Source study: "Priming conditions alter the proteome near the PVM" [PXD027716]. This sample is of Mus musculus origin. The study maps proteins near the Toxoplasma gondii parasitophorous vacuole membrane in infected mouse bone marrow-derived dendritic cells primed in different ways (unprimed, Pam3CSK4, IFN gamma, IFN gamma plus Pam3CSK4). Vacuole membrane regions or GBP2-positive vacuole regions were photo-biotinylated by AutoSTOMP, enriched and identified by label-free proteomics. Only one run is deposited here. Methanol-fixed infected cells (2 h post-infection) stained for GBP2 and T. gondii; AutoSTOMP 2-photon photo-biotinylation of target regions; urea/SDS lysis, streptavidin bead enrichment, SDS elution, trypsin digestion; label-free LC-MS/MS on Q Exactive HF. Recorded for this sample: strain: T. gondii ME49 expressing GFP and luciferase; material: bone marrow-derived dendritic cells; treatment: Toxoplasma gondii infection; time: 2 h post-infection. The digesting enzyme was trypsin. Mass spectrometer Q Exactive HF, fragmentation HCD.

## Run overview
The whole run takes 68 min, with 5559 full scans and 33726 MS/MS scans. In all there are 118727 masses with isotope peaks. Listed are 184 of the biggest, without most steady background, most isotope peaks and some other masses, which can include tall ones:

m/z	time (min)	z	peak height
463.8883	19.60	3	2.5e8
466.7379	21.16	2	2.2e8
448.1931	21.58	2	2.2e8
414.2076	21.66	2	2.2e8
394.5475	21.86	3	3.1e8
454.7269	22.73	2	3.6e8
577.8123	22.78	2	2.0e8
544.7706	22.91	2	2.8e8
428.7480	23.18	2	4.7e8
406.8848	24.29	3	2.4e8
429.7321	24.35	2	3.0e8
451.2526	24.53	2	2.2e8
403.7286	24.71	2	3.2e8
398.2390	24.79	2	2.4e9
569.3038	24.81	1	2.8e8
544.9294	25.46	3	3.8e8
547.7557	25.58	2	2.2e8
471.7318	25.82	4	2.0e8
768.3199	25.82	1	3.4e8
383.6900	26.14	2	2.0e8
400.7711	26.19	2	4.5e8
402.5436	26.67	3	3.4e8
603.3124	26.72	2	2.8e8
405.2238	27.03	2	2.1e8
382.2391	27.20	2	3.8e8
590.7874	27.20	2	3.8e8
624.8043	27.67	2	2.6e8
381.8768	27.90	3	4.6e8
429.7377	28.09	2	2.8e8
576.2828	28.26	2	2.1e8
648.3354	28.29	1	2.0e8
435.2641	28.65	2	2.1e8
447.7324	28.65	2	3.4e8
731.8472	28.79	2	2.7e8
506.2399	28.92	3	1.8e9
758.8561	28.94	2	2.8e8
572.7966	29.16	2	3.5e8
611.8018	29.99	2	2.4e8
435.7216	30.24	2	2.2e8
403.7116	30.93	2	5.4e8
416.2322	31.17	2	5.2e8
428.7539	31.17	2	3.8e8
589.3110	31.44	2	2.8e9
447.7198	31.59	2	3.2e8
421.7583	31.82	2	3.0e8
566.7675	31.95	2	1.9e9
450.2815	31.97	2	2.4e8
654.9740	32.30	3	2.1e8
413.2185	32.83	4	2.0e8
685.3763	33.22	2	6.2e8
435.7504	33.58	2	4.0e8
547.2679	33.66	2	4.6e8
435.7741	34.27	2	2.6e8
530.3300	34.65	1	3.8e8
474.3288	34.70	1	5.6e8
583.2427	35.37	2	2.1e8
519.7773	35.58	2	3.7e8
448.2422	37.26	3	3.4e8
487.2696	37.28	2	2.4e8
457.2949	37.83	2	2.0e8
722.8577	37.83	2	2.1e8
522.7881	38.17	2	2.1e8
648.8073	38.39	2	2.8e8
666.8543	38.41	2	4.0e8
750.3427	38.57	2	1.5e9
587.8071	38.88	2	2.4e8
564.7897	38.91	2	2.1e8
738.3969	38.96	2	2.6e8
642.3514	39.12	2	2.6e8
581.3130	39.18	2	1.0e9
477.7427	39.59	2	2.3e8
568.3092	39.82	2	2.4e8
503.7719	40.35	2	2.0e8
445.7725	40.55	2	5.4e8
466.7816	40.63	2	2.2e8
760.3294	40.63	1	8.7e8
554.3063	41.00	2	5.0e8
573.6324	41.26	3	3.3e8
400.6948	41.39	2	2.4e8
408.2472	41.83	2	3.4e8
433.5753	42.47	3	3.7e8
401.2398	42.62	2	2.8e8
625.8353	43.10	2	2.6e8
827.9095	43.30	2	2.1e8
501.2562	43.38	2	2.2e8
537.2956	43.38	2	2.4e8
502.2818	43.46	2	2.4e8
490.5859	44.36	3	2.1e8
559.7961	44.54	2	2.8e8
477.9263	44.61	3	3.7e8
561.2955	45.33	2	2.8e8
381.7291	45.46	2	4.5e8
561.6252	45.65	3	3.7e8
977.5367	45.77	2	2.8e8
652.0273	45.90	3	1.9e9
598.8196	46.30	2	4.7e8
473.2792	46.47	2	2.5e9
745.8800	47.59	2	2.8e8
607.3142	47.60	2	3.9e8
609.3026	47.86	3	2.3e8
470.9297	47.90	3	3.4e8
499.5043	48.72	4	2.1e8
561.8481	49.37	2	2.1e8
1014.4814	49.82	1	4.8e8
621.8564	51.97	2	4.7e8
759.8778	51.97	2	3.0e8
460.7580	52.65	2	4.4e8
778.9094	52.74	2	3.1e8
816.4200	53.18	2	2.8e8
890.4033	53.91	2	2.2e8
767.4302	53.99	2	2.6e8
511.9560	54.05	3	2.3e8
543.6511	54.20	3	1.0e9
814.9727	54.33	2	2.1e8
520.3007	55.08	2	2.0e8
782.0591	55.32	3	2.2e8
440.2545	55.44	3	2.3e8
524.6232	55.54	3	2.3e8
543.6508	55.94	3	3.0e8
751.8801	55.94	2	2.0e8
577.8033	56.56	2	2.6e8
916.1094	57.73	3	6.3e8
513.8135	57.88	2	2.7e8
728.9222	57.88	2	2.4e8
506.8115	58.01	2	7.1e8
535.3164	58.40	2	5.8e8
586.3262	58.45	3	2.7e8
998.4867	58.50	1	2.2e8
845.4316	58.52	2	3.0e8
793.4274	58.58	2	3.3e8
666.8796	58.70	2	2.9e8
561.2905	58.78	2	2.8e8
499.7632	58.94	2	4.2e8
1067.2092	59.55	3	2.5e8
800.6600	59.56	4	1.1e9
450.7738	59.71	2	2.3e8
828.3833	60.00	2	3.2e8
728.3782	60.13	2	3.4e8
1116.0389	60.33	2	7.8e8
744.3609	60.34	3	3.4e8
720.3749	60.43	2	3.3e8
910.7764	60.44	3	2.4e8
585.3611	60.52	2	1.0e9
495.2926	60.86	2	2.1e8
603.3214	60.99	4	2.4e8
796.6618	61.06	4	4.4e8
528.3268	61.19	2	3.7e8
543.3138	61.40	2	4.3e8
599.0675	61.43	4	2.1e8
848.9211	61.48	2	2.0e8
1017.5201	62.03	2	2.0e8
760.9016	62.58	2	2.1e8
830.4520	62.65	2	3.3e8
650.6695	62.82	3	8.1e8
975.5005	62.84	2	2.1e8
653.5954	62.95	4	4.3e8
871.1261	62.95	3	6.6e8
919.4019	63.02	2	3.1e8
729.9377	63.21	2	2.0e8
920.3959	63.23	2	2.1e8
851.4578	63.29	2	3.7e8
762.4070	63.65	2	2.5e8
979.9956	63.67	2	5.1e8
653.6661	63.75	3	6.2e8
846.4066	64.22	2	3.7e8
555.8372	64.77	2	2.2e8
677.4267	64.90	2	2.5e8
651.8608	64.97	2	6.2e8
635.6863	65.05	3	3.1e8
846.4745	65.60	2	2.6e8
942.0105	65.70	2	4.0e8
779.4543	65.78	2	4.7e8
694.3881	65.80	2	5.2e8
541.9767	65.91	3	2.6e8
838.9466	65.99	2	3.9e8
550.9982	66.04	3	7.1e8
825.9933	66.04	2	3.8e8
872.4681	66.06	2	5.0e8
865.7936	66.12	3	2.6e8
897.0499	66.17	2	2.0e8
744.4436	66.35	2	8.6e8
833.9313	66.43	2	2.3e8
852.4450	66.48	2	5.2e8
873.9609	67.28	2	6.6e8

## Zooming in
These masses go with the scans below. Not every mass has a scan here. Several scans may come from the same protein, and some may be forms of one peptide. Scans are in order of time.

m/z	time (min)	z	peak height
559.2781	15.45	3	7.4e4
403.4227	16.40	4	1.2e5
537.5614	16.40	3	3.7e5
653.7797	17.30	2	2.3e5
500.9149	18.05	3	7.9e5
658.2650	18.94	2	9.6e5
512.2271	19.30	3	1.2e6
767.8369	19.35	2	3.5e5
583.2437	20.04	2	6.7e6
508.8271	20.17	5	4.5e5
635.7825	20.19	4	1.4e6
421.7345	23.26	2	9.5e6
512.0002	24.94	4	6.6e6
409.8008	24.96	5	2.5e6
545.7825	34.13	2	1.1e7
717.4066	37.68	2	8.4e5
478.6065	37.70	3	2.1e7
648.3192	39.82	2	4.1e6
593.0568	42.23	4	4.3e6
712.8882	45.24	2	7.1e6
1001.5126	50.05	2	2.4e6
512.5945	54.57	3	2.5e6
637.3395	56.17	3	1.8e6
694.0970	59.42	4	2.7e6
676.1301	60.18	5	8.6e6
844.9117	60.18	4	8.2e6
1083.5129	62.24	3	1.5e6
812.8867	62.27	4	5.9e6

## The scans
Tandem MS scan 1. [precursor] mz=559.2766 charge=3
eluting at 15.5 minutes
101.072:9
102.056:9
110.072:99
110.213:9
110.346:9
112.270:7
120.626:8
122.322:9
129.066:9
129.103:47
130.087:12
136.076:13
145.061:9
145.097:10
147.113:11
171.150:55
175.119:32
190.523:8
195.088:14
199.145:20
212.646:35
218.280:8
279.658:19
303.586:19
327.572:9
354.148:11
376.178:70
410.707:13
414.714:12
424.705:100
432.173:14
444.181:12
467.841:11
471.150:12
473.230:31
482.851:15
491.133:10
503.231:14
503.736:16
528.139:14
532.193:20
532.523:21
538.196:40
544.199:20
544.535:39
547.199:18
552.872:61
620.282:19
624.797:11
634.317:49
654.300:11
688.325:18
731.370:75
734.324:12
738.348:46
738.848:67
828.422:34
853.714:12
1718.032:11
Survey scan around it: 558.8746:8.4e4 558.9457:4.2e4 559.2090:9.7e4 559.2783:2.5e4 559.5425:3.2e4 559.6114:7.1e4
Peak assignments:
- 424.705: b8^2
- 110.072: Imm-H
- 731.370: y7
- 376.178: b7^2
- 634.317: y6
- 828.422: y8
- 175.119: y1
- 473.230: b9^2
- 734.324: b7-NH3
- 414.714: y8^2
- 654.300: b6
- 145.061: b2
- 102.056: Imm-E
Best candidate: SGSHREPPPPPSSSTR, probability 90%

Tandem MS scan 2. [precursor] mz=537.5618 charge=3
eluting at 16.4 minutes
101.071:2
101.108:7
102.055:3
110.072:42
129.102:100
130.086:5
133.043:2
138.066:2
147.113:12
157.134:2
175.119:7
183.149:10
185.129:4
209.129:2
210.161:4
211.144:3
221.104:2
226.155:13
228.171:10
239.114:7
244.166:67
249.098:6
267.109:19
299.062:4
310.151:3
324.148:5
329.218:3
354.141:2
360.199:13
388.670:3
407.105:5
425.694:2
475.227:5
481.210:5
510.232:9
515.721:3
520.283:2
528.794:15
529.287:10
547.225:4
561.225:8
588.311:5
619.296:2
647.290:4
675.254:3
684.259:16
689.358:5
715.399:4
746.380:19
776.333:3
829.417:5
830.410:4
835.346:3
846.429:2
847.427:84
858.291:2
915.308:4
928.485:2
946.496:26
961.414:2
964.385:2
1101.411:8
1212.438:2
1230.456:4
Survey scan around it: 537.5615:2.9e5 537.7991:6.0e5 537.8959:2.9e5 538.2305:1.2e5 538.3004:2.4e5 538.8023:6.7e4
Peak assignments:
- 129.102: y1-H2O
- 244.166: y2
- 110.072: Imm-H
- 267.109: b2
- 684.259: b12^2
- 226.155: y2-H2O
- 147.113: y1
- 510.232: b5
- 561.225: b10^2
- 101.108: Imm-K
- 239.114: a2
- 249.098: b2-H2O
- 481.210: b9^2
- 324.148: b6^2
- 407.105: int C(cam)MD
- 130.086: y1-NH3
- 647.290: b6
- 388.670: b7^2
- 675.254: b12-H2O^2
- 776.333: b7
- 835.346: y7
- 102.055: Imm-E
- 354.141: b3
- 619.296: a6
- 101.071: Imm-Q
- 961.414: b9
- 964.385: y8
- 133.043: Imm-C(cam)
Best candidate: HESVGHEGQC(cam)MDPK, probability 99%
Probable second peptide in the scan: KVTGTLDANR [z=2] - y1 175.119, b2 228.171, b3 329.218, y3 360.199, y4 475.227, y5 588.311, y6 689.358, b7 715.399, y7 746.380, y8 847.427, y9 946.496

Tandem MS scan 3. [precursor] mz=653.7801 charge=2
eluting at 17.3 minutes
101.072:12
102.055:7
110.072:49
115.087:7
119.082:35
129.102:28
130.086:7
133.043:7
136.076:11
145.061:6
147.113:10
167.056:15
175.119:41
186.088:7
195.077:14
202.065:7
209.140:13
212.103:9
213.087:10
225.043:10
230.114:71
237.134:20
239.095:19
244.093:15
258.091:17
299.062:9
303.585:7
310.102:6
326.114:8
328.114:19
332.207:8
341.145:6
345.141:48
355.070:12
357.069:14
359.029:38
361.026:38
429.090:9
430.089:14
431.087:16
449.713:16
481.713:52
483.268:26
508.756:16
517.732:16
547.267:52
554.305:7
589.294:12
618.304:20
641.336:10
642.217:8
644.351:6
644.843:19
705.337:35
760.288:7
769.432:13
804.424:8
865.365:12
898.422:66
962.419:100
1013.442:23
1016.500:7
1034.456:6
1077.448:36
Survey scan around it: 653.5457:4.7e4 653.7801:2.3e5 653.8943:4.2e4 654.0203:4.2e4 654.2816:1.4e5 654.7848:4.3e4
Peak assignments:
- 962.419: y8
- 230.114: b2
- 898.422: y8-CH4SO
- 547.267: y4
- 481.713: y8^2
- 345.141: b3
- 175.119: y1
- 1077.448: y9
- 705.337: y6
- 483.268: y4-CH4SO
- 1013.442: y9-CH4SO
- 618.304: y5
- 328.114: b3-NH3
- 258.091: int PC(cam)
- 449.713: y8-CH4SO^2
- 244.093: int QD
- 865.365: y7
- 101.072: Imm-Q
- 213.087: b2-NH3
- 641.336: y6-CH4SO
- 212.103: b2-H2O
- 133.043: Imm-C(cam)
- 554.305: y5-CH4SO
- 760.288: b7
- 341.145: int QDP
Best candidate: TQDPC(cam)SAPQM(ox)R, probability 99%

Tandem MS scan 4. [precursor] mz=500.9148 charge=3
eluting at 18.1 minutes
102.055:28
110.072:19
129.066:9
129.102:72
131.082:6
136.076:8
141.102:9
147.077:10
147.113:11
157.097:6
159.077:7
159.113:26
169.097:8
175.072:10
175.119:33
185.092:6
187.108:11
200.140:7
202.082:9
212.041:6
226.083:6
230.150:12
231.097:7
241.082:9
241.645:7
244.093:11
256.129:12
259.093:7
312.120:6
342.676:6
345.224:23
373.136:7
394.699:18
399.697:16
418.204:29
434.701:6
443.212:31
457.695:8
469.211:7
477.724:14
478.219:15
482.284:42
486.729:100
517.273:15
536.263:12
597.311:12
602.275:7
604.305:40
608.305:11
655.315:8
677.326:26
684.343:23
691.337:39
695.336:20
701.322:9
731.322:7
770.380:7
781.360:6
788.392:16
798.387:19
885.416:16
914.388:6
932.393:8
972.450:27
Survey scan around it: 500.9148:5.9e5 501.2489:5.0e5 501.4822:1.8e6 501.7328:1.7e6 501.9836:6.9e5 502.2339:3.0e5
Peak assignments:
- 604.305: y5
- 691.337: y6
- 175.119: y1
- 418.204: y3
- 102.055: a1
- 695.336: b7-H2O
- 394.699: y7^2
- 788.392: y7
- 517.273: y4
- 256.129: int PAS
- 608.305: b6-H2O
- 241.082: b2-H2O
- 770.380: y7-H2O
- 231.097: a2
- 259.093: b2
- 312.120: b3-H2O
Best candidate: EEAKPASPSSVQDR, probability 99%
Probable second peptide in the scan: TKNEEENSVSSNSDHGLR [z=4] - b2 230.150, y3 345.224, y4 482.284, y5 597.311, b5 602.275, y6 684.343, b6 731.322, y7 798.387, y8 885.416, b8 932.393, y9 972.450

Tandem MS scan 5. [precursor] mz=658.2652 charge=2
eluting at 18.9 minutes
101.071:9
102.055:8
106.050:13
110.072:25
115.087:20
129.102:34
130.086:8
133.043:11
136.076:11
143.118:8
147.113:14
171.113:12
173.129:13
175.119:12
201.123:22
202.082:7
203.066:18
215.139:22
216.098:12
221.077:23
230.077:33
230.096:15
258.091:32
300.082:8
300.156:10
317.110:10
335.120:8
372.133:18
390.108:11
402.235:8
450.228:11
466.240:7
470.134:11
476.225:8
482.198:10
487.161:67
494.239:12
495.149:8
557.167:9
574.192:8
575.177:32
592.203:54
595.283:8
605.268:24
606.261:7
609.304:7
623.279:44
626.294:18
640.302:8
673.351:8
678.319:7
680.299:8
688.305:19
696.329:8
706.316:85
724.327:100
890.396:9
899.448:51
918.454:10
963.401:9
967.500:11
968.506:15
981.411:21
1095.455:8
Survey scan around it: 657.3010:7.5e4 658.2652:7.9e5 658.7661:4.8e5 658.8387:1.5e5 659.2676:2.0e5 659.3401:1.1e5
Peak assignments:
- 724.327: b6
- 706.316: b6-H2O
- 487.161: int PC(cam)ND
- 592.203: y5
- 623.279: b5
- 230.077: int ND
- 575.177: y5-NH3
- 258.091: int PC(cam)
- 110.072: Imm-H
- 605.268: b5-H2O
- 221.077: y2
- 215.139: a2
- 981.411: b8
- 203.066: y2-H2O
- 372.133: int PC(cam)N
- 230.096: int PC(cam)-CO
- 106.050: y1
- 494.239: b4
- 390.108: int C(cam)ND
- 133.043: Imm-C(cam)
- 317.110: y3-H2O
- 482.198: b8-H2O^2
- 963.401: b8-H2O
- 335.120: y3
- 476.225: b4-H2O
- 574.192: y5-H2O
- 102.055: a1
- 696.329: a6
- 495.149: y4
- 1095.455: b9
- 595.283: a5
- 202.082: int ND-CO
- 466.240: a4
Best candidate: ELNHETPC(cam)NDS, probability 99%

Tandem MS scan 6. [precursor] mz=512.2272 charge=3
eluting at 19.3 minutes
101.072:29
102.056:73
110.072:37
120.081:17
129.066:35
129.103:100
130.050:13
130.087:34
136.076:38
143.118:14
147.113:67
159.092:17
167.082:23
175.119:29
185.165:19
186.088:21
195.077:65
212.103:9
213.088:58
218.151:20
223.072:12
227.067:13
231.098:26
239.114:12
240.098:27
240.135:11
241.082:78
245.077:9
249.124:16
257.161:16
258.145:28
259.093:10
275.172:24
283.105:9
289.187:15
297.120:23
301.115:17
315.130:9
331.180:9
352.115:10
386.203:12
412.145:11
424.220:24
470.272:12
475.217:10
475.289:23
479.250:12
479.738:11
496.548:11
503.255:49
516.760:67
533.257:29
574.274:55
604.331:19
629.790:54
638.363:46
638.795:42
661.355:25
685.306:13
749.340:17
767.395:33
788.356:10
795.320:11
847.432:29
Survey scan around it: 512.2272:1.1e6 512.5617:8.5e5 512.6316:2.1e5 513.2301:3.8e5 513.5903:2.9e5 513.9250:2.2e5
Peak assignments:
- 129.103: y1-H2O
- 241.082: b2-H2O
- 102.056: a1
- 516.760: y8^2
- 147.113: y1
- 574.274: y9^2
- 629.790: y10-H2O^2
- 638.795: y10^2
- 130.087: y1-NH3
- 847.432: y6
- 101.072: Imm-Q
- 533.257: y4
- 258.145: y2-NH3
- 231.098: a2
- 661.355: y5
- 275.172: y2
- 424.220: y6^2
- 186.088: int GQ
- 301.115: int DGQ
- 159.092: Imm-W
- 257.161: y2-H2O
- 227.067: int ED-H2O
- 386.203: y3-H2O
- 479.738: y7-NH3^2
- 259.093: b2
- 245.077: int ED
- 331.180: y5^2
Best candidate: EEEDGQWKEEQK, probability 99%

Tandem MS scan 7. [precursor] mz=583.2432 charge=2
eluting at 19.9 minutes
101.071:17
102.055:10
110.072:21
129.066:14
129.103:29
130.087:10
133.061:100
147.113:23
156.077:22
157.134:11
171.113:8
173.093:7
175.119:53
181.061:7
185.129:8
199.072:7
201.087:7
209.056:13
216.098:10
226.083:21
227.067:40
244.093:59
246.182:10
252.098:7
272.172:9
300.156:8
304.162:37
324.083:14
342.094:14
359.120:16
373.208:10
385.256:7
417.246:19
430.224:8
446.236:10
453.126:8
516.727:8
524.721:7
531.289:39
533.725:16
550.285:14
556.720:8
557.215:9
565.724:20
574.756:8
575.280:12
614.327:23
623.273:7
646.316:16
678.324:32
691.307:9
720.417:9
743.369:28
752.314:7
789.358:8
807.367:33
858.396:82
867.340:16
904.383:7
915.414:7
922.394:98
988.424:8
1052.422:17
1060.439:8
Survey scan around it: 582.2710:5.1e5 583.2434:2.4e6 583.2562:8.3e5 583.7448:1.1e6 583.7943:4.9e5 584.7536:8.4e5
Peak assignments:
- 922.394: y7
- 858.396: y7-CH4SO
- 244.093: b2
- 175.119: y1
- 227.067: b2-NH3
- 531.289: y4
- 304.162: y2
- 807.367: y6
- 678.324: y5
- 743.369: y6-CH4SO
- 614.327: y5-CH4SO
- 226.083: b2-H2O
- 417.246: y3
- 101.071: Imm-Q
- 359.120: b3
- 342.094: b3-NH3
- 216.098: a2
- 102.055: Imm-E
- 789.358: y6-H2O
- 516.727: y8-H2O^2
- 904.383: y7-H2O
Best candidate: DQDEM(ox)NLER, probability 99%

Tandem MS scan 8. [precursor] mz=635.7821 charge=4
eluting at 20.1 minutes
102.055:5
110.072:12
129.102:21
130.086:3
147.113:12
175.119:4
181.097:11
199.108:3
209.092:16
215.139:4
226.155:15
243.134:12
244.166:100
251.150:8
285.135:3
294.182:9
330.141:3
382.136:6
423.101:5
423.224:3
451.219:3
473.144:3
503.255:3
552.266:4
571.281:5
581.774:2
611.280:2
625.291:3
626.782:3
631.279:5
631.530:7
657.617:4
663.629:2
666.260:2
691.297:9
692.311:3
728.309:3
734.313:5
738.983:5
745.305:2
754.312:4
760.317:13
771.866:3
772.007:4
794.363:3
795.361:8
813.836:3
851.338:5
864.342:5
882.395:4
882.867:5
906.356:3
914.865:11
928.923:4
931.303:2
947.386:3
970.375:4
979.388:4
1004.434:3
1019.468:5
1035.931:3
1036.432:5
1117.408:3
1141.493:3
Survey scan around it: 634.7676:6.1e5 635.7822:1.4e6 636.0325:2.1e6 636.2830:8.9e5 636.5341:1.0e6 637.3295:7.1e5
Peak assignments:
- 244.166: y2
- 129.102: y1-H2O
- 209.092: b2-H2O
- 226.155: y2-H2O
- 243.134: int LE
- 147.113: y1
- 110.072: Imm-H
- 691.297: y18^3
- 631.530: parent-NH3^4
- 734.313: y19^3
- 423.101: int C(cam)M(ox)D
- 851.338: y7
- 102.055: a1
- 631.279: parent-H2O^4
- 657.617: y17^3
- 772.007: y20^3
- 928.923: b17-H2O^2
- 215.139: int LE-CO
- 552.266: b5-H2O
- 771.866: b14-H2O^2
- 451.219: b4-H2O
- 625.291: b11-H2O^2
- 813.836: y14^2
- 199.108: a2
- 130.086: y1-NH3
- 666.260: y5
- 581.774: b10-H2O^2
- 745.305: y13^2
Best candidate: EPLETSEKHESVGHEGQC(cam)M(ox)DPK, probability 90%

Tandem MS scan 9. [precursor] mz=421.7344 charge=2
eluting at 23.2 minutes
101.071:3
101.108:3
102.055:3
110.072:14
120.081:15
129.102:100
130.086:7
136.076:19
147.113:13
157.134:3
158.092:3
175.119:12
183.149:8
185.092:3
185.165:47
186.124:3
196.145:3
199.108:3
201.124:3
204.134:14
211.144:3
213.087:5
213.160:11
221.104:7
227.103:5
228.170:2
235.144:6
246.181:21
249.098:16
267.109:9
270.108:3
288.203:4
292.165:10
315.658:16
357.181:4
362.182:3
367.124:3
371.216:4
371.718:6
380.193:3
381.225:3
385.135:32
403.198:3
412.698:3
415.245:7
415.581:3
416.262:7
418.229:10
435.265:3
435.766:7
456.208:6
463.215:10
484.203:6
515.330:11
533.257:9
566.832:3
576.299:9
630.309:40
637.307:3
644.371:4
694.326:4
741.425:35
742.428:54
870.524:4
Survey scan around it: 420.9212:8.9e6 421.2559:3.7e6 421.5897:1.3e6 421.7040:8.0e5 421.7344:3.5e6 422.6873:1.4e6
Peak assignments:
- 129.102: y1-H2O
- 185.165: a2
- 630.309: y6
- 385.135: int PDGD
- 246.181: y2
- 315.658: y6^2
- 147.113: y1
- 213.160: b2
- 418.229: y4
- 533.257: y5
- 130.086: y1-NH3
- 484.203: int PDGDV
- 101.108: Imm-K
- 270.108: int PDG
- 228.170: y2-H2O
Best candidate: LVPDGDVK, probability 98%

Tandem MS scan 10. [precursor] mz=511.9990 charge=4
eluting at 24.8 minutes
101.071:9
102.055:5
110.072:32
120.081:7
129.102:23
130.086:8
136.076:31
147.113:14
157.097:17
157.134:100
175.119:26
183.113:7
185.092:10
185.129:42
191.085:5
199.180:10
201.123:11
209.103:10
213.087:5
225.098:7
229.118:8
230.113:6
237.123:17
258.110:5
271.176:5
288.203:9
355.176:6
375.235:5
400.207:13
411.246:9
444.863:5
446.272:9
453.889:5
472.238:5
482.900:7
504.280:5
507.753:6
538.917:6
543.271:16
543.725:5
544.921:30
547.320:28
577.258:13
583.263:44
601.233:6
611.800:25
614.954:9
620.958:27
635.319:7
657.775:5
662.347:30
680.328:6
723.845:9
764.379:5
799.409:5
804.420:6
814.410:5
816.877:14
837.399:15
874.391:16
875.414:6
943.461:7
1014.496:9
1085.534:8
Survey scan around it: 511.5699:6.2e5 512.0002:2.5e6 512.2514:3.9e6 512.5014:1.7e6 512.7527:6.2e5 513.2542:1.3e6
Peak assignments:
- 157.134: a2
- 583.263: y17^3
- 185.129: b2
- 110.072: Imm-H
- 662.347: y6
- 544.921: y16^3
- 547.320: y5
- 620.958: y18^3
- 175.119: y1
- 611.800: y12^2
- 874.391: y17^2
- 543.271: y11^2
- 816.877: y16^2
- 400.207: y7^2
- 201.123: int LS
- 209.103: int HA
- 723.845: y14^2
- 446.272: y4
- 1014.496: y10
- 229.118: int LD
- 1085.534: y11
- 183.113: int LS-H2O
- 482.900: y14^3
- 225.098: int SH
- 943.461: y9
- 507.753: y10^2
- 680.328: y13^2
- 102.055: Imm-E
- 453.889: y13^3
- 799.409: y7
- 472.238: y9^2
- 375.235: y3
Best candidate: ALLDGESHHAAGSHDTALSR, probability 99%

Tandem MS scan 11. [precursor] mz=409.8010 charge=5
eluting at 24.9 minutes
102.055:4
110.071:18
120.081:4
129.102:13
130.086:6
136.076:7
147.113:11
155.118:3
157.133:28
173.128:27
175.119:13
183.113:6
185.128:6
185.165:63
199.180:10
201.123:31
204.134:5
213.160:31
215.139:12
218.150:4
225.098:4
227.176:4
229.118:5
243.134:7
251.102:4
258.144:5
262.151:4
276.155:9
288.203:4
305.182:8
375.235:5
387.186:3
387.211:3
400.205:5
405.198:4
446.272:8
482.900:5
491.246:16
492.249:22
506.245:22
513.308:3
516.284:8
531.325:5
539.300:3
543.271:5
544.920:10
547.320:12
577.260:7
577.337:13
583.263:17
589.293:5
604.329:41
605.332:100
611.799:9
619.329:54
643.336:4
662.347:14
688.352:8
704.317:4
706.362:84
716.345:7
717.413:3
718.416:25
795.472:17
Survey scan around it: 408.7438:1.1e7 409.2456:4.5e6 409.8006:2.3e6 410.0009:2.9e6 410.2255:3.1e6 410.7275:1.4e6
Same neutral mass as scan 10, in a different charge state and at about the same time. Shared peaks include scan 10's y5, y6, y7^2, y11^2, y12^2, y14^3, y16^3 and y17^3.
Peak assignments:
- 157.133: a2
- 110.071: Imm-H
- 583.263: y17^3
- 662.347: y6
- 175.119: y1
- 547.320: y5
- 544.920: y16^3
- 611.799: y12^2
- 446.272: y4
- 185.128: b2
- 400.205: y7^2
- 375.235: y3
- 482.900: y14^3
- 543.271: y11^2
- 102.055: Imm-E
- 262.151: y2
- 387.186: b12^3
Best candidate: ALLDGESHHAAGSHDTALSR, probability 99%

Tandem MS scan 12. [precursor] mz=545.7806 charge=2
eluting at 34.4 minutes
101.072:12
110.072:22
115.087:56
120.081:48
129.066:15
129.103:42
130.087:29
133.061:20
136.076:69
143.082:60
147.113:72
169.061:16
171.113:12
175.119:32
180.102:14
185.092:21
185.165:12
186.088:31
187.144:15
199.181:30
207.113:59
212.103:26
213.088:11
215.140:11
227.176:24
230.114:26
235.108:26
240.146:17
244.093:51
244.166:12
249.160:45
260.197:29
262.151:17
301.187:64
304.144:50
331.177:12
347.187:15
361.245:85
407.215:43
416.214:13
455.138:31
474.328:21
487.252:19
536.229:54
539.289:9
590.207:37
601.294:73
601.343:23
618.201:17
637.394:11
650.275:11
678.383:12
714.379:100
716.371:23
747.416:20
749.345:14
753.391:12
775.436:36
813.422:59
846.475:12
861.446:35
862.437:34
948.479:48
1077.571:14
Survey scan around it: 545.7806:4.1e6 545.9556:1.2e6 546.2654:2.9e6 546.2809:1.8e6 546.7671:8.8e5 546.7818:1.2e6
Peak assignments:
- 714.379: y7
- 601.294: y6
- 147.113: y1
- 301.187: y3
- 143.082: b2
- 115.087: a2
- 244.093: int ADG
- 948.479: y9
- 120.081: Imm-F
- 129.103: y1-H2O
- 861.446: y8
- 130.087: y1-NH3
- 230.114: b3
- 212.103: b3-H2O
- 487.252: y5
- 416.214: y4
- 244.166: y2
Best candidate: AASFLNADGPK, probability 99%

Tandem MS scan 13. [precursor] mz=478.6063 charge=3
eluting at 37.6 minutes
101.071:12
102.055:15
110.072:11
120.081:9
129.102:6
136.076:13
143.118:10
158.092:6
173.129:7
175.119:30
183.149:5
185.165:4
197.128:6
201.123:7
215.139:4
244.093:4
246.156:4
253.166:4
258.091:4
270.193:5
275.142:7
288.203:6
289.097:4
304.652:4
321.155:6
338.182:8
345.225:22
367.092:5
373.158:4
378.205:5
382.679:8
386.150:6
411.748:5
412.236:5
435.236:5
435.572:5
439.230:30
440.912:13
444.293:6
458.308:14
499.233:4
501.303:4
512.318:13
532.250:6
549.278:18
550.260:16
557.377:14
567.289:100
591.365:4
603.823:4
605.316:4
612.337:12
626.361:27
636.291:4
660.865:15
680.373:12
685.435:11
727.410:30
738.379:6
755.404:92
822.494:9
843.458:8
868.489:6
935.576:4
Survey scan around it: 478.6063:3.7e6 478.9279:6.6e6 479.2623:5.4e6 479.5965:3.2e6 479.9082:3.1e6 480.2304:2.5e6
Peak assignments:
- 175.119: y1
- 345.225: y3
- 660.865: y11^2
- 458.308: y4
- 557.377: y5
- 440.912: y11^3
- 612.337: y10^2
- 101.071: Imm-Q
- 110.072: Imm-H
- 685.435: y6
- 822.494: y7
- 386.150: int PC(cam)Q
- 158.092: y1-NH3
- 183.149: a2
- 411.748: y7^2
- 636.291: int PC(cam)QLH
- 246.156: y2
- 499.233: b4
- 603.823: y10-NH3^2
- 935.576: y8
Best candidate: LPC(cam)QLHQVIVAR, probability 99%

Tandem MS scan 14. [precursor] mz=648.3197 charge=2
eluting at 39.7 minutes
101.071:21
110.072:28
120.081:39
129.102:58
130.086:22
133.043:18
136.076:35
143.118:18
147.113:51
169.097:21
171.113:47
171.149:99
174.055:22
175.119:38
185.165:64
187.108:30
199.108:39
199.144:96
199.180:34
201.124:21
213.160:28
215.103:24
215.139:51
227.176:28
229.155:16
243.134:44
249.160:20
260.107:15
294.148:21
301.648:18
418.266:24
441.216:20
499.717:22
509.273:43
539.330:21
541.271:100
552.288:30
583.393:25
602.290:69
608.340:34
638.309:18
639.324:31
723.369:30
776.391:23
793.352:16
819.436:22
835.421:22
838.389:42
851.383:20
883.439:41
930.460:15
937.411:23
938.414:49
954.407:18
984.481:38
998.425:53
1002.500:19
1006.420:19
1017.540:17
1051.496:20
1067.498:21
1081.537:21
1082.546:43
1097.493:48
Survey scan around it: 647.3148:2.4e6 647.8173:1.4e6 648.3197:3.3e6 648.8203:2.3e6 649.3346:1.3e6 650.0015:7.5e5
Peak assignments:
- 541.271: y9^2
- 129.102: y1-H2O
- 147.113: y1
- 509.273: y9-CH4SO^2
- 838.389: b8-NH3
- 883.439: y7
- 120.081: Imm-F
- 984.481: y8
- 187.108: a2
- 215.103: b2
- 819.436: y7-CH4SO
- 130.086: y1-NH3
- 294.148: y2
- 1081.537: y9
- 101.071: Imm-Q
- 441.216: y3
- 1017.540: y9-CH4SO
Best candidate: VDPTSQNLFM(ox)K, probability 99%

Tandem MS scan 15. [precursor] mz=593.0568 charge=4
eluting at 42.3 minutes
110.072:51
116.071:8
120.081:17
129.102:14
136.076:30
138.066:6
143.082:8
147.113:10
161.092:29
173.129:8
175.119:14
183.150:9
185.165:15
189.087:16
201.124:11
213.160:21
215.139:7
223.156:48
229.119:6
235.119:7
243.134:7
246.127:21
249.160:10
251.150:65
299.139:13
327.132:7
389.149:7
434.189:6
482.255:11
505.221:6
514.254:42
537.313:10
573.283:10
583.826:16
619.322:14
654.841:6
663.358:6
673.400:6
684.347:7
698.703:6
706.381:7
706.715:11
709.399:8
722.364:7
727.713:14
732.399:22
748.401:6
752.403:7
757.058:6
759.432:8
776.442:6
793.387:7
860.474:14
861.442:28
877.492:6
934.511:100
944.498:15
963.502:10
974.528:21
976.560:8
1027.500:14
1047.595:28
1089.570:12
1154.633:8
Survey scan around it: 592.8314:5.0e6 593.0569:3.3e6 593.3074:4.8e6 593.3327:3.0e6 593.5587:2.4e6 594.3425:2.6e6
Peak assignments:
- 110.072: Imm-H
- 514.254: y8^2
- 161.092: a2
- 120.081: Imm-F
- 189.087: b2
- 727.713: y19^3
- 175.119: y1
- 1027.500: y8
- 619.322: y10^2
- 482.255: y8-CH4SO^2
- 963.502: y8-CH4SO
- 793.387: y6
- 698.703: y18^3
- 434.189: b5
- 654.841: y11^2
Best candidate: TSSASRPNFLAPLPHEM(ox)TQLR, probability 90%
Probable second peptide in the scan: HLGTLNFGGIR [z=2] - b2 251.150, y6 663.358, y7 776.442, y8 877.492, y9 934.511, y10 1047.595

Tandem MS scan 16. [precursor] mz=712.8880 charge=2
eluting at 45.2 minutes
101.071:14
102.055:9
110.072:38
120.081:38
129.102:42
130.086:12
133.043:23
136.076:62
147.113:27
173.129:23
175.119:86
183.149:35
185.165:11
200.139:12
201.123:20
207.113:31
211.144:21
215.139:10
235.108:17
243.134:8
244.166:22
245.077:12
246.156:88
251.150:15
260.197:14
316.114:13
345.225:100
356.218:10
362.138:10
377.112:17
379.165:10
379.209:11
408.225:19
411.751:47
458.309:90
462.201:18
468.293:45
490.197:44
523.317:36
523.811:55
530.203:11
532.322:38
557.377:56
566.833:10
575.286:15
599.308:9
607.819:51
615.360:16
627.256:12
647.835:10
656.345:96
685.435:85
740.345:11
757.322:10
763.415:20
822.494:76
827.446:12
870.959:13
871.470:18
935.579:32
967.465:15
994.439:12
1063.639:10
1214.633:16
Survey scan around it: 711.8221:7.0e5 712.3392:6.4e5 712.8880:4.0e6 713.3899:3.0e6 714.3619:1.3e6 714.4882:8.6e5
Relative to scan 13, the neutral mass is about 9.04 Da lighter. Recurring here: scan 13's y2, y3, y4, y5, y6, y7, y7^2 and y8. Moved by the same mass, divided by the ion's charge: scan 13's b4 to 490.197, y10^2 to 607.819, y11^2 to 656.345.
Peak assignments:
- 345.225: y3
- 656.345: y11^2
- 458.309: y4
- 246.156: y2
- 175.119: y1
- 685.435: y6
- 822.494: y7
- 557.377: y5
- 523.811: y9-NH3^2
- 607.819: y10^2
- 411.751: y7^2
- 468.293: y8^2
- 490.197: b4
- 532.322: y9^2
- 110.072: Imm-H
- 183.149: a2
- 935.579: y8
- 211.144: b2
- 462.201: a4
- 377.112: int PC(triox)Q
- 1214.633: y10
- 967.465: b8
- 251.150: int LH
- 101.071: Imm-Q
- 627.256: int PC(triox)QLH
- 379.209: int QLH
- 530.203: int C(triox)QLH
- 740.345: b6
- 362.138: b3
- 647.835: y11-NH3^2
- 1063.639: y9
- 599.308: y10-NH3^2
Best candidate: LPC(triox)QLHQVIVAR, probability 90%

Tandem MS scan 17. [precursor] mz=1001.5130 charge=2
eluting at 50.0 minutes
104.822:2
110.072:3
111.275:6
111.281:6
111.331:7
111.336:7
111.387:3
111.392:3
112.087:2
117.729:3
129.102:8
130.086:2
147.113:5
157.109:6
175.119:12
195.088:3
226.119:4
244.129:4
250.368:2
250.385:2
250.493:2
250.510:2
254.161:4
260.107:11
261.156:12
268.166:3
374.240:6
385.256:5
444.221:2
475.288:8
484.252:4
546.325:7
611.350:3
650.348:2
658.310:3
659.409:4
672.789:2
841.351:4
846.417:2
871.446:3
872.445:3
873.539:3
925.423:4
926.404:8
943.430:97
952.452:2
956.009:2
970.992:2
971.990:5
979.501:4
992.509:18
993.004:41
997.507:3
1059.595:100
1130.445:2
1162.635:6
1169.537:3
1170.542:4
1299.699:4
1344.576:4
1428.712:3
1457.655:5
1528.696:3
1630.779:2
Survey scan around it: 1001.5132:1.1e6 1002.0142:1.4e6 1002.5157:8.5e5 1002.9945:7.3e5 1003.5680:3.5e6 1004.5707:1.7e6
Peak assignments:
- 1059.595: y10
- 943.430: b8
- 993.004: parent-NH3^2
- 992.509: parent-H2O^2
- 175.119: y1
- 926.404: b8-NH3
- 157.109: y1-H2O
- 484.252: b4
- 254.161: b2
- 925.423: b8-H2O
- 226.119: int PQ
- 658.310: b11^2
- 1630.779: y15-NH3
- 444.221: y5-NH3
- 112.087: Imm-R-NH3
Best candidate: RPTEIC(cam)ADPQFIIGGATR, probability 90%

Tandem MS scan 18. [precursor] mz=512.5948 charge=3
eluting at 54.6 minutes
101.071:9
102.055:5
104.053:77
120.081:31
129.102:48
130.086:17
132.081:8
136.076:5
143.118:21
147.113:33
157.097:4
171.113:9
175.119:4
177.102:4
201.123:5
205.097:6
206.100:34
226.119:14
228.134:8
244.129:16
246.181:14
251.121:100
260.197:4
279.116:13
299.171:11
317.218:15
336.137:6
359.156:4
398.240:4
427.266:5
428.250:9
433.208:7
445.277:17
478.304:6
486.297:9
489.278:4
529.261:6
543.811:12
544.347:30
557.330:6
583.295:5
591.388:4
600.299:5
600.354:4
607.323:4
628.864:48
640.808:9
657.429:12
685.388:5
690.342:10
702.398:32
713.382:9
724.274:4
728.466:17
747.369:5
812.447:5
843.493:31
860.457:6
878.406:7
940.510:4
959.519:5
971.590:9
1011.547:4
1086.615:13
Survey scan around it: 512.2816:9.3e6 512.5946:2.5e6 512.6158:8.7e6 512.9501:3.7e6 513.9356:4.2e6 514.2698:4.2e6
Peak assignments: no ion series assigned
Best candidate: no peptide assigned
Seems to contain ions of: MFGIDKDAIVQAVK [z=3] - y1 147.113, y2 246.181, b2 279.116, y3 317.218, b3 336.137, y4 445.277, y5 544.347, y6 657.429, y7 728.466, y8 843.493, b8 878.406, y9 971.590, y10 1086.615

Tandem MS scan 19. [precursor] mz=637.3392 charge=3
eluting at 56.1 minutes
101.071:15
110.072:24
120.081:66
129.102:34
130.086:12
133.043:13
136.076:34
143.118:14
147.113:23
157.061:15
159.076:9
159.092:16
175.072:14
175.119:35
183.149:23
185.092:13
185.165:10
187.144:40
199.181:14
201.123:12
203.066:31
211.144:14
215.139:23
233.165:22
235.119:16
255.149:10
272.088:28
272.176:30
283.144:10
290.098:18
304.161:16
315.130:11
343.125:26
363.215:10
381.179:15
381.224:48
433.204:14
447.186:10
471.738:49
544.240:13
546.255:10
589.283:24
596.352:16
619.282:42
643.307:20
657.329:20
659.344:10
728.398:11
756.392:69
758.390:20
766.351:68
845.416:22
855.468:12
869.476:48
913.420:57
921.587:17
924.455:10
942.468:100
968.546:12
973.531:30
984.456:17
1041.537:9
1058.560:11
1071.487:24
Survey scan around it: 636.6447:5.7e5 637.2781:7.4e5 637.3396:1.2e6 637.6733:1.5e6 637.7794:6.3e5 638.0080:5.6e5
Peak assignments:
- 942.468: y8
- 756.392: b7
- 120.081: Imm-F
- 471.738: y8^2
- 869.476: b8
- 381.224: y3
- 136.076: Imm-Y
- 129.102: y1-H2O
- 110.072: Imm-H
- 183.149: a2
- 147.113: y1
- 845.416: y7
- 643.307: int PPGEYV
- 758.390: y6
- 657.329: b6
- 381.179: int PPGE
- 211.144: b2
- 544.240: int PPGEY
- 968.546: b9
- 130.086: y1-NH3
- 728.398: a7
- 659.344: int PGEYVL
- 546.255: int PGEYV
- 924.455: y8-H2O
- 447.186: int PGEY
- 363.215: y3-H2O
- 1041.537: y9
Best candidate: LPPGEYVLVPSTFEPHK, probability 99%
Probable second peptide in the scan: SDSAFFWEER [z=2] - y1 175.119, b2 203.066, b3 290.098, y2 304.161, y3 433.204, y4 619.282, y5 766.351, y6 913.420, y7 984.456, y8 1071.487

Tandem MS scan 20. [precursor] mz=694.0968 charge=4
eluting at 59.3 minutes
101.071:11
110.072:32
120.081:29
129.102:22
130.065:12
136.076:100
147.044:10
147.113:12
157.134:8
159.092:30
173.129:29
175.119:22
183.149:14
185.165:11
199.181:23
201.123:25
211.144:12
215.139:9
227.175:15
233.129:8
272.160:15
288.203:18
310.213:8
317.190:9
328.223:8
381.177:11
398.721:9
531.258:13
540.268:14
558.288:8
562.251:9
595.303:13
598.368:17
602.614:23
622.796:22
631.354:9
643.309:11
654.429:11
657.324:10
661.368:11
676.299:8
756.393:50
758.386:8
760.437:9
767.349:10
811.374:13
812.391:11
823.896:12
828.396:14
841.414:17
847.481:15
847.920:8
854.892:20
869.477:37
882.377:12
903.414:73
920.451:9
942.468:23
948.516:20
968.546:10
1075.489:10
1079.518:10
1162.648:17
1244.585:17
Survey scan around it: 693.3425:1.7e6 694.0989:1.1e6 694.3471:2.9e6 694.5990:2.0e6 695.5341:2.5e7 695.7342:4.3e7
Relative to scan 19, this peptide measures about 863.36 Da heavier. Shared peaks include scan 19's b2, b6, b7, b8 and b9. Shifted by that mass, divided by the ion's charge: that scan's y3 to 1244.585 (y10 here), y8^2 to 903.414 (y15^2 here).
Peak assignments:
- 136.076: Imm-Y
- 903.414: y15^2
- 756.393: b7
- 869.477: b8
- 110.072: Imm-H
- 120.081: Imm-F
- 602.614: y15^3
- 622.796: y10^2
- 175.119: y1
- 854.892: y14^2
- 288.203: y2
- 1244.585: y10
- 183.149: a2
- 595.303: y4
- 811.374: y13^2
- 211.144: b2
- 882.377: y7
- 381.177: int PPGE
- 643.309: int PPGEYV
- 767.349: y6
- 968.546: b9
- 657.324: b6
- 562.251: int PSTFE
- 310.213: int LVP
Best candidate: LPPGEYVLVPSTFEPHKDGDFC(cam)IR, probability 99%

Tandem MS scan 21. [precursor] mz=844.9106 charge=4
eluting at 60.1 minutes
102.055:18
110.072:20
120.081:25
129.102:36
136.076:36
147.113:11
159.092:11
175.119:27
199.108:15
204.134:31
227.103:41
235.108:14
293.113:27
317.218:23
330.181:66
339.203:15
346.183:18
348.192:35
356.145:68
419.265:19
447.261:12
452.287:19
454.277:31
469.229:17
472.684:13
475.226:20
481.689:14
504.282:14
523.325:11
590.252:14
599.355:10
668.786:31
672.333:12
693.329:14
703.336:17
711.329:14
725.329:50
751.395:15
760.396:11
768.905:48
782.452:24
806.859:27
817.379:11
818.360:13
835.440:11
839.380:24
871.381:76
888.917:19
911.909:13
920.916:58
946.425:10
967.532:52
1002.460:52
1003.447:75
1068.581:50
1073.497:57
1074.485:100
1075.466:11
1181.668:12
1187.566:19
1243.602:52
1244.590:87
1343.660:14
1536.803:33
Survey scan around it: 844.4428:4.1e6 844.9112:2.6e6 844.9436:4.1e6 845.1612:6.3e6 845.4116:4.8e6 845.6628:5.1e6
Peak assignments:
- 871.381: b15^2
- 356.145: int PEE
- 920.916: b16^2
- 967.532: y9
- 1068.581: y10
- 725.329: b13^2
- 768.905: y14^2
- 136.076: Imm-Y
- 129.102: y1-H2O
- 1536.803: y14
- 668.786: b12^2
- 204.134: y2
- 454.277: y4
- 806.859: b14^2
- 120.081: Imm-F
- 782.452: y7
- 317.218: y3
- 110.072: Imm-H
- 102.055: Imm-E
- 469.229: int PEEL
- 481.689: b8^2
- 472.684: b8-H2O^2
- 911.909: b16-H2O^2
- 1181.668: y11
- 760.396: y14-NH3^2
- 147.113: y1
Best candidate: KM(ox)GEDM(ox)HTIGFGIYEVPEELTGQTNIHLGK, probability 99%

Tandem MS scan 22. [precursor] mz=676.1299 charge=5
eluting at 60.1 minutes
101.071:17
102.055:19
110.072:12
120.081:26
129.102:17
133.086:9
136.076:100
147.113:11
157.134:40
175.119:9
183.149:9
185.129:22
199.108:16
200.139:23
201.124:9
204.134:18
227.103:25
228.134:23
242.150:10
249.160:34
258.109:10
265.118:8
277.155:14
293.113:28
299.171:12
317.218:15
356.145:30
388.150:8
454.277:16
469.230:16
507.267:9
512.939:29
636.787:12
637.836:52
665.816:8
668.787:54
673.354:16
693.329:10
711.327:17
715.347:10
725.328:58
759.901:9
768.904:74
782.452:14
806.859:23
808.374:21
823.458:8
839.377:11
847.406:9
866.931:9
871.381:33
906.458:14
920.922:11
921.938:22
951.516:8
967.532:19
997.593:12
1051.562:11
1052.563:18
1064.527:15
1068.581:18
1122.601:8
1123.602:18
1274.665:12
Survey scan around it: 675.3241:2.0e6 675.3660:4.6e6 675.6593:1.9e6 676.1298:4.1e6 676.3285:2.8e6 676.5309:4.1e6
Same neutral mass as scan 21, at another charge and at about the same time. Shared peaks include that scan's y1, y2, y3, y4, y7, y9, y10 and y14^2.
Peak assignments:
- 136.076: Imm-Y
- 768.904: y14^2
- 725.328: b13^2
- 668.787: b12^2
- 249.160: int IY-CO
- 871.381: b15^2
- 356.145: int PEE
- 512.939: y14^3
- 293.113: int YE
- 120.081: Imm-F
- 227.103: int PE
- 200.139: int NI-CO
- 806.859: b14^2
- 228.134: int NI
- 102.055: Imm-E
- 967.532: y9
- 204.134: y2
- 1068.581: y10
- 101.071: Imm-Q
- 129.102: y1-H2O
- 469.230: int PEEL
- 454.277: y4
- 199.108: int PE-CO
- 317.218: y3
- 277.155: int IY
- 782.452: y7
- 110.072: Imm-H
- 920.922: b16^2
- 147.113: y1
- 1051.562: y10-NH3
- 759.901: y14-H2O^2
- 265.118: int YE-CO
Best candidate: KM(ox)GEDM(ox)HTIGFGIYEVPEELTGQTNIHLGK, probability 90%

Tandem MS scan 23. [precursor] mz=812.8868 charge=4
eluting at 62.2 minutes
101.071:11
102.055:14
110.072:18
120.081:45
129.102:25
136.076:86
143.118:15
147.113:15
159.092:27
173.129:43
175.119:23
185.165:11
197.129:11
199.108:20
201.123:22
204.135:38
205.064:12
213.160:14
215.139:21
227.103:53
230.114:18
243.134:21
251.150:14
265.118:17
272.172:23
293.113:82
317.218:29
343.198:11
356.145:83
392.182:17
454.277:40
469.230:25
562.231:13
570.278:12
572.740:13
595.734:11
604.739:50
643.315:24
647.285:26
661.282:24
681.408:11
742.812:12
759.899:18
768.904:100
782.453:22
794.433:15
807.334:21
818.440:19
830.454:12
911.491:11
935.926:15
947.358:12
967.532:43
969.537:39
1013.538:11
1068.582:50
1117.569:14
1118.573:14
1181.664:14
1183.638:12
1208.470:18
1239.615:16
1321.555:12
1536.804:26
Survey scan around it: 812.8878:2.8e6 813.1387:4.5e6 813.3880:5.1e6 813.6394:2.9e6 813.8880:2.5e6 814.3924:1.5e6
Against scan 22, the neutral mass is about 128.10 Da lighter. Shared peaks include that scan's y1, y2, y3, y4, y7, y9, y10 and y14^2. Shifted by that mass, divided by the ion's charge: scan 22's b12^2 to 604.739 (b11^2 here), b13^2 to 661.282 (b12^2 here), b14^2 to 742.812 (b13^2 here), b15^2 to 807.334 (b14^2 here).
Peak assignments:
- 768.904: y14^2
- 136.076: Imm-Y
- 356.145: int PEE
- 293.113: int YE
- 227.103: int PE
- 604.739: b11^2
- 1068.582: y10
- 120.081: Imm-F
- 967.532: y9
- 454.277: y4
- 204.135: y2
- 317.218: y3
- 1536.804: y14
- 469.230: int PEEL
- 129.102: y1-H2O
- 661.282: b12^2
- 782.453: y7
- 215.139: int TI
- 807.334: b14^2
- 243.134: int EL
- 199.108: int PE-CO
- 818.440: y15^2
- 1208.470: b11
- 230.114: int QT
- 759.899: y14-H2O^2
- 110.072: Imm-H
- 392.182: int YEV
- 265.118: int YE-CO
- 147.113: y1
- 251.150: int IH
- 1181.664: y11
- 102.055: Imm-E
- 742.812: b13^2
- 947.358: b8
- 1321.555: b12
- 205.064: b2
- 570.278: int PEELT
- 595.734: b11-H2O^2
- 681.408: y6
- 101.071: Imm-Q
- 197.129: int VP
Best candidate: M(ox)GEDM(ox)HTIGFGIYEVPEELTGQTNIHLGK, probability 99%

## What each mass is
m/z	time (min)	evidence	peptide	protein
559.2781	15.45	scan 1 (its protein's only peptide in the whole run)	SGSHREPPPPPSSSTR	Ocrl (rests on one peptide)
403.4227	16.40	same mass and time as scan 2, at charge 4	HESVGHEGQC(cam)MDPK	Pilra
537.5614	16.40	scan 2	HESVGHEGQC(cam)MDPK	Pilra
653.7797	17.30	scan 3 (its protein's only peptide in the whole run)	TQDPC(cam)SAPQM(ox)R	Utrn (rests on one peptide)
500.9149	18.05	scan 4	EEAKPASPSSVQDR	Mia3
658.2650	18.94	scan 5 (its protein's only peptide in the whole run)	ELNHETPC(cam)NDS	Klrb1b (rests on one peptide)
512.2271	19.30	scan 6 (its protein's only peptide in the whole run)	EEEDGQWKEEQK	Sec13 (rests on one peptide)
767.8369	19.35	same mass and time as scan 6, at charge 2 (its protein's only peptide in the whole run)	EEEDGQWKEEQK	Sec13 (rests on one peptide)
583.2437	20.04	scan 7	DQDEM(ox)NLER	Sh3pxd2b
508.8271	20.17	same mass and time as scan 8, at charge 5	EPLETSEKHESVGHEGQC(cam)M(ox)DPK	Pilra
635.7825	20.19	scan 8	EPLETSEKHESVGHEGQC(cam)M(ox)DPK	Pilra
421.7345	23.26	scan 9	LVPDGDVK	Sh3pxd2b
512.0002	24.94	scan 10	ALLDGESHHAAGSHDTALSR	Sh3pxd2b
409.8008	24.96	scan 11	ALLDGESHHAAGSHDTALSR	Sh3pxd2b
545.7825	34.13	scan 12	AASFLNADGPK	Sh3pxd2b
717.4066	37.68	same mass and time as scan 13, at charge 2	LPC(cam)QLHQVIVAR	Capn2
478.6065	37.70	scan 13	LPC(cam)QLHQVIVAR	Capn2
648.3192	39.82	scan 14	VDPTSQNLFM(ox)K	Sh3pxd2b
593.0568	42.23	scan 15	TSSASRPNFLAPLPHEM(ox)TQLR	Sh3pxd2b
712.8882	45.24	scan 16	LPC(triox)QLHQVIVAR	Capn2
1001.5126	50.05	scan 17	RPTEIC(cam)ADPQFIIGGATR	Capn2
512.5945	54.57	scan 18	no label	-
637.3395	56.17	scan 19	LPPGEYVLVPSTFEPHK	Capn2
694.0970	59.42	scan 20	LPPGEYVLVPSTFEPHKDGDFC(cam)IR	Capn2
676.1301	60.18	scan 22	KM(ox)GEDM(ox)HTIGFGIYEVPEELTGQTNIHLGK	Capn2
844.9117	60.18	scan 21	KM(ox)GEDM(ox)HTIGFGIYEVPEELTGQTNIHLGK	Capn2
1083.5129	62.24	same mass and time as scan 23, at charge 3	M(ox)GEDM(ox)HTIGFGIYEVPEELTGQTNIHLGK	Capn2
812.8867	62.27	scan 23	M(ox)GEDM(ox)HTIGFGIYEVPEELTGQTNIHLGK	Capn2

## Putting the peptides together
- Scans 2 and 8: 2 peptides of Paired immunoglobulin-like type 2 receptor alpha (Pilra, Q2YFS3). These scans cover residues 236-257 of its 302 residues.
- Scans 7, 9, 10, 11, 12, 14 and 15: 6 peptides of SH3 and PX domain-containing protein 2B (Sh3pxd2b, A2AAY5). These scans cover residues 236-244, 329-336, 428-448, 624-634, 676-695 and 838-848 of its 908 residues.
- Scans 13, 16, 17, 19, 20, 21, 22 and 23: 6 peptides of Calpain-2 catalytic subunit (Capn2, O08529). These scans cover residues 77-94, 421-450, 477-500 and 638-649 of its 700 residues.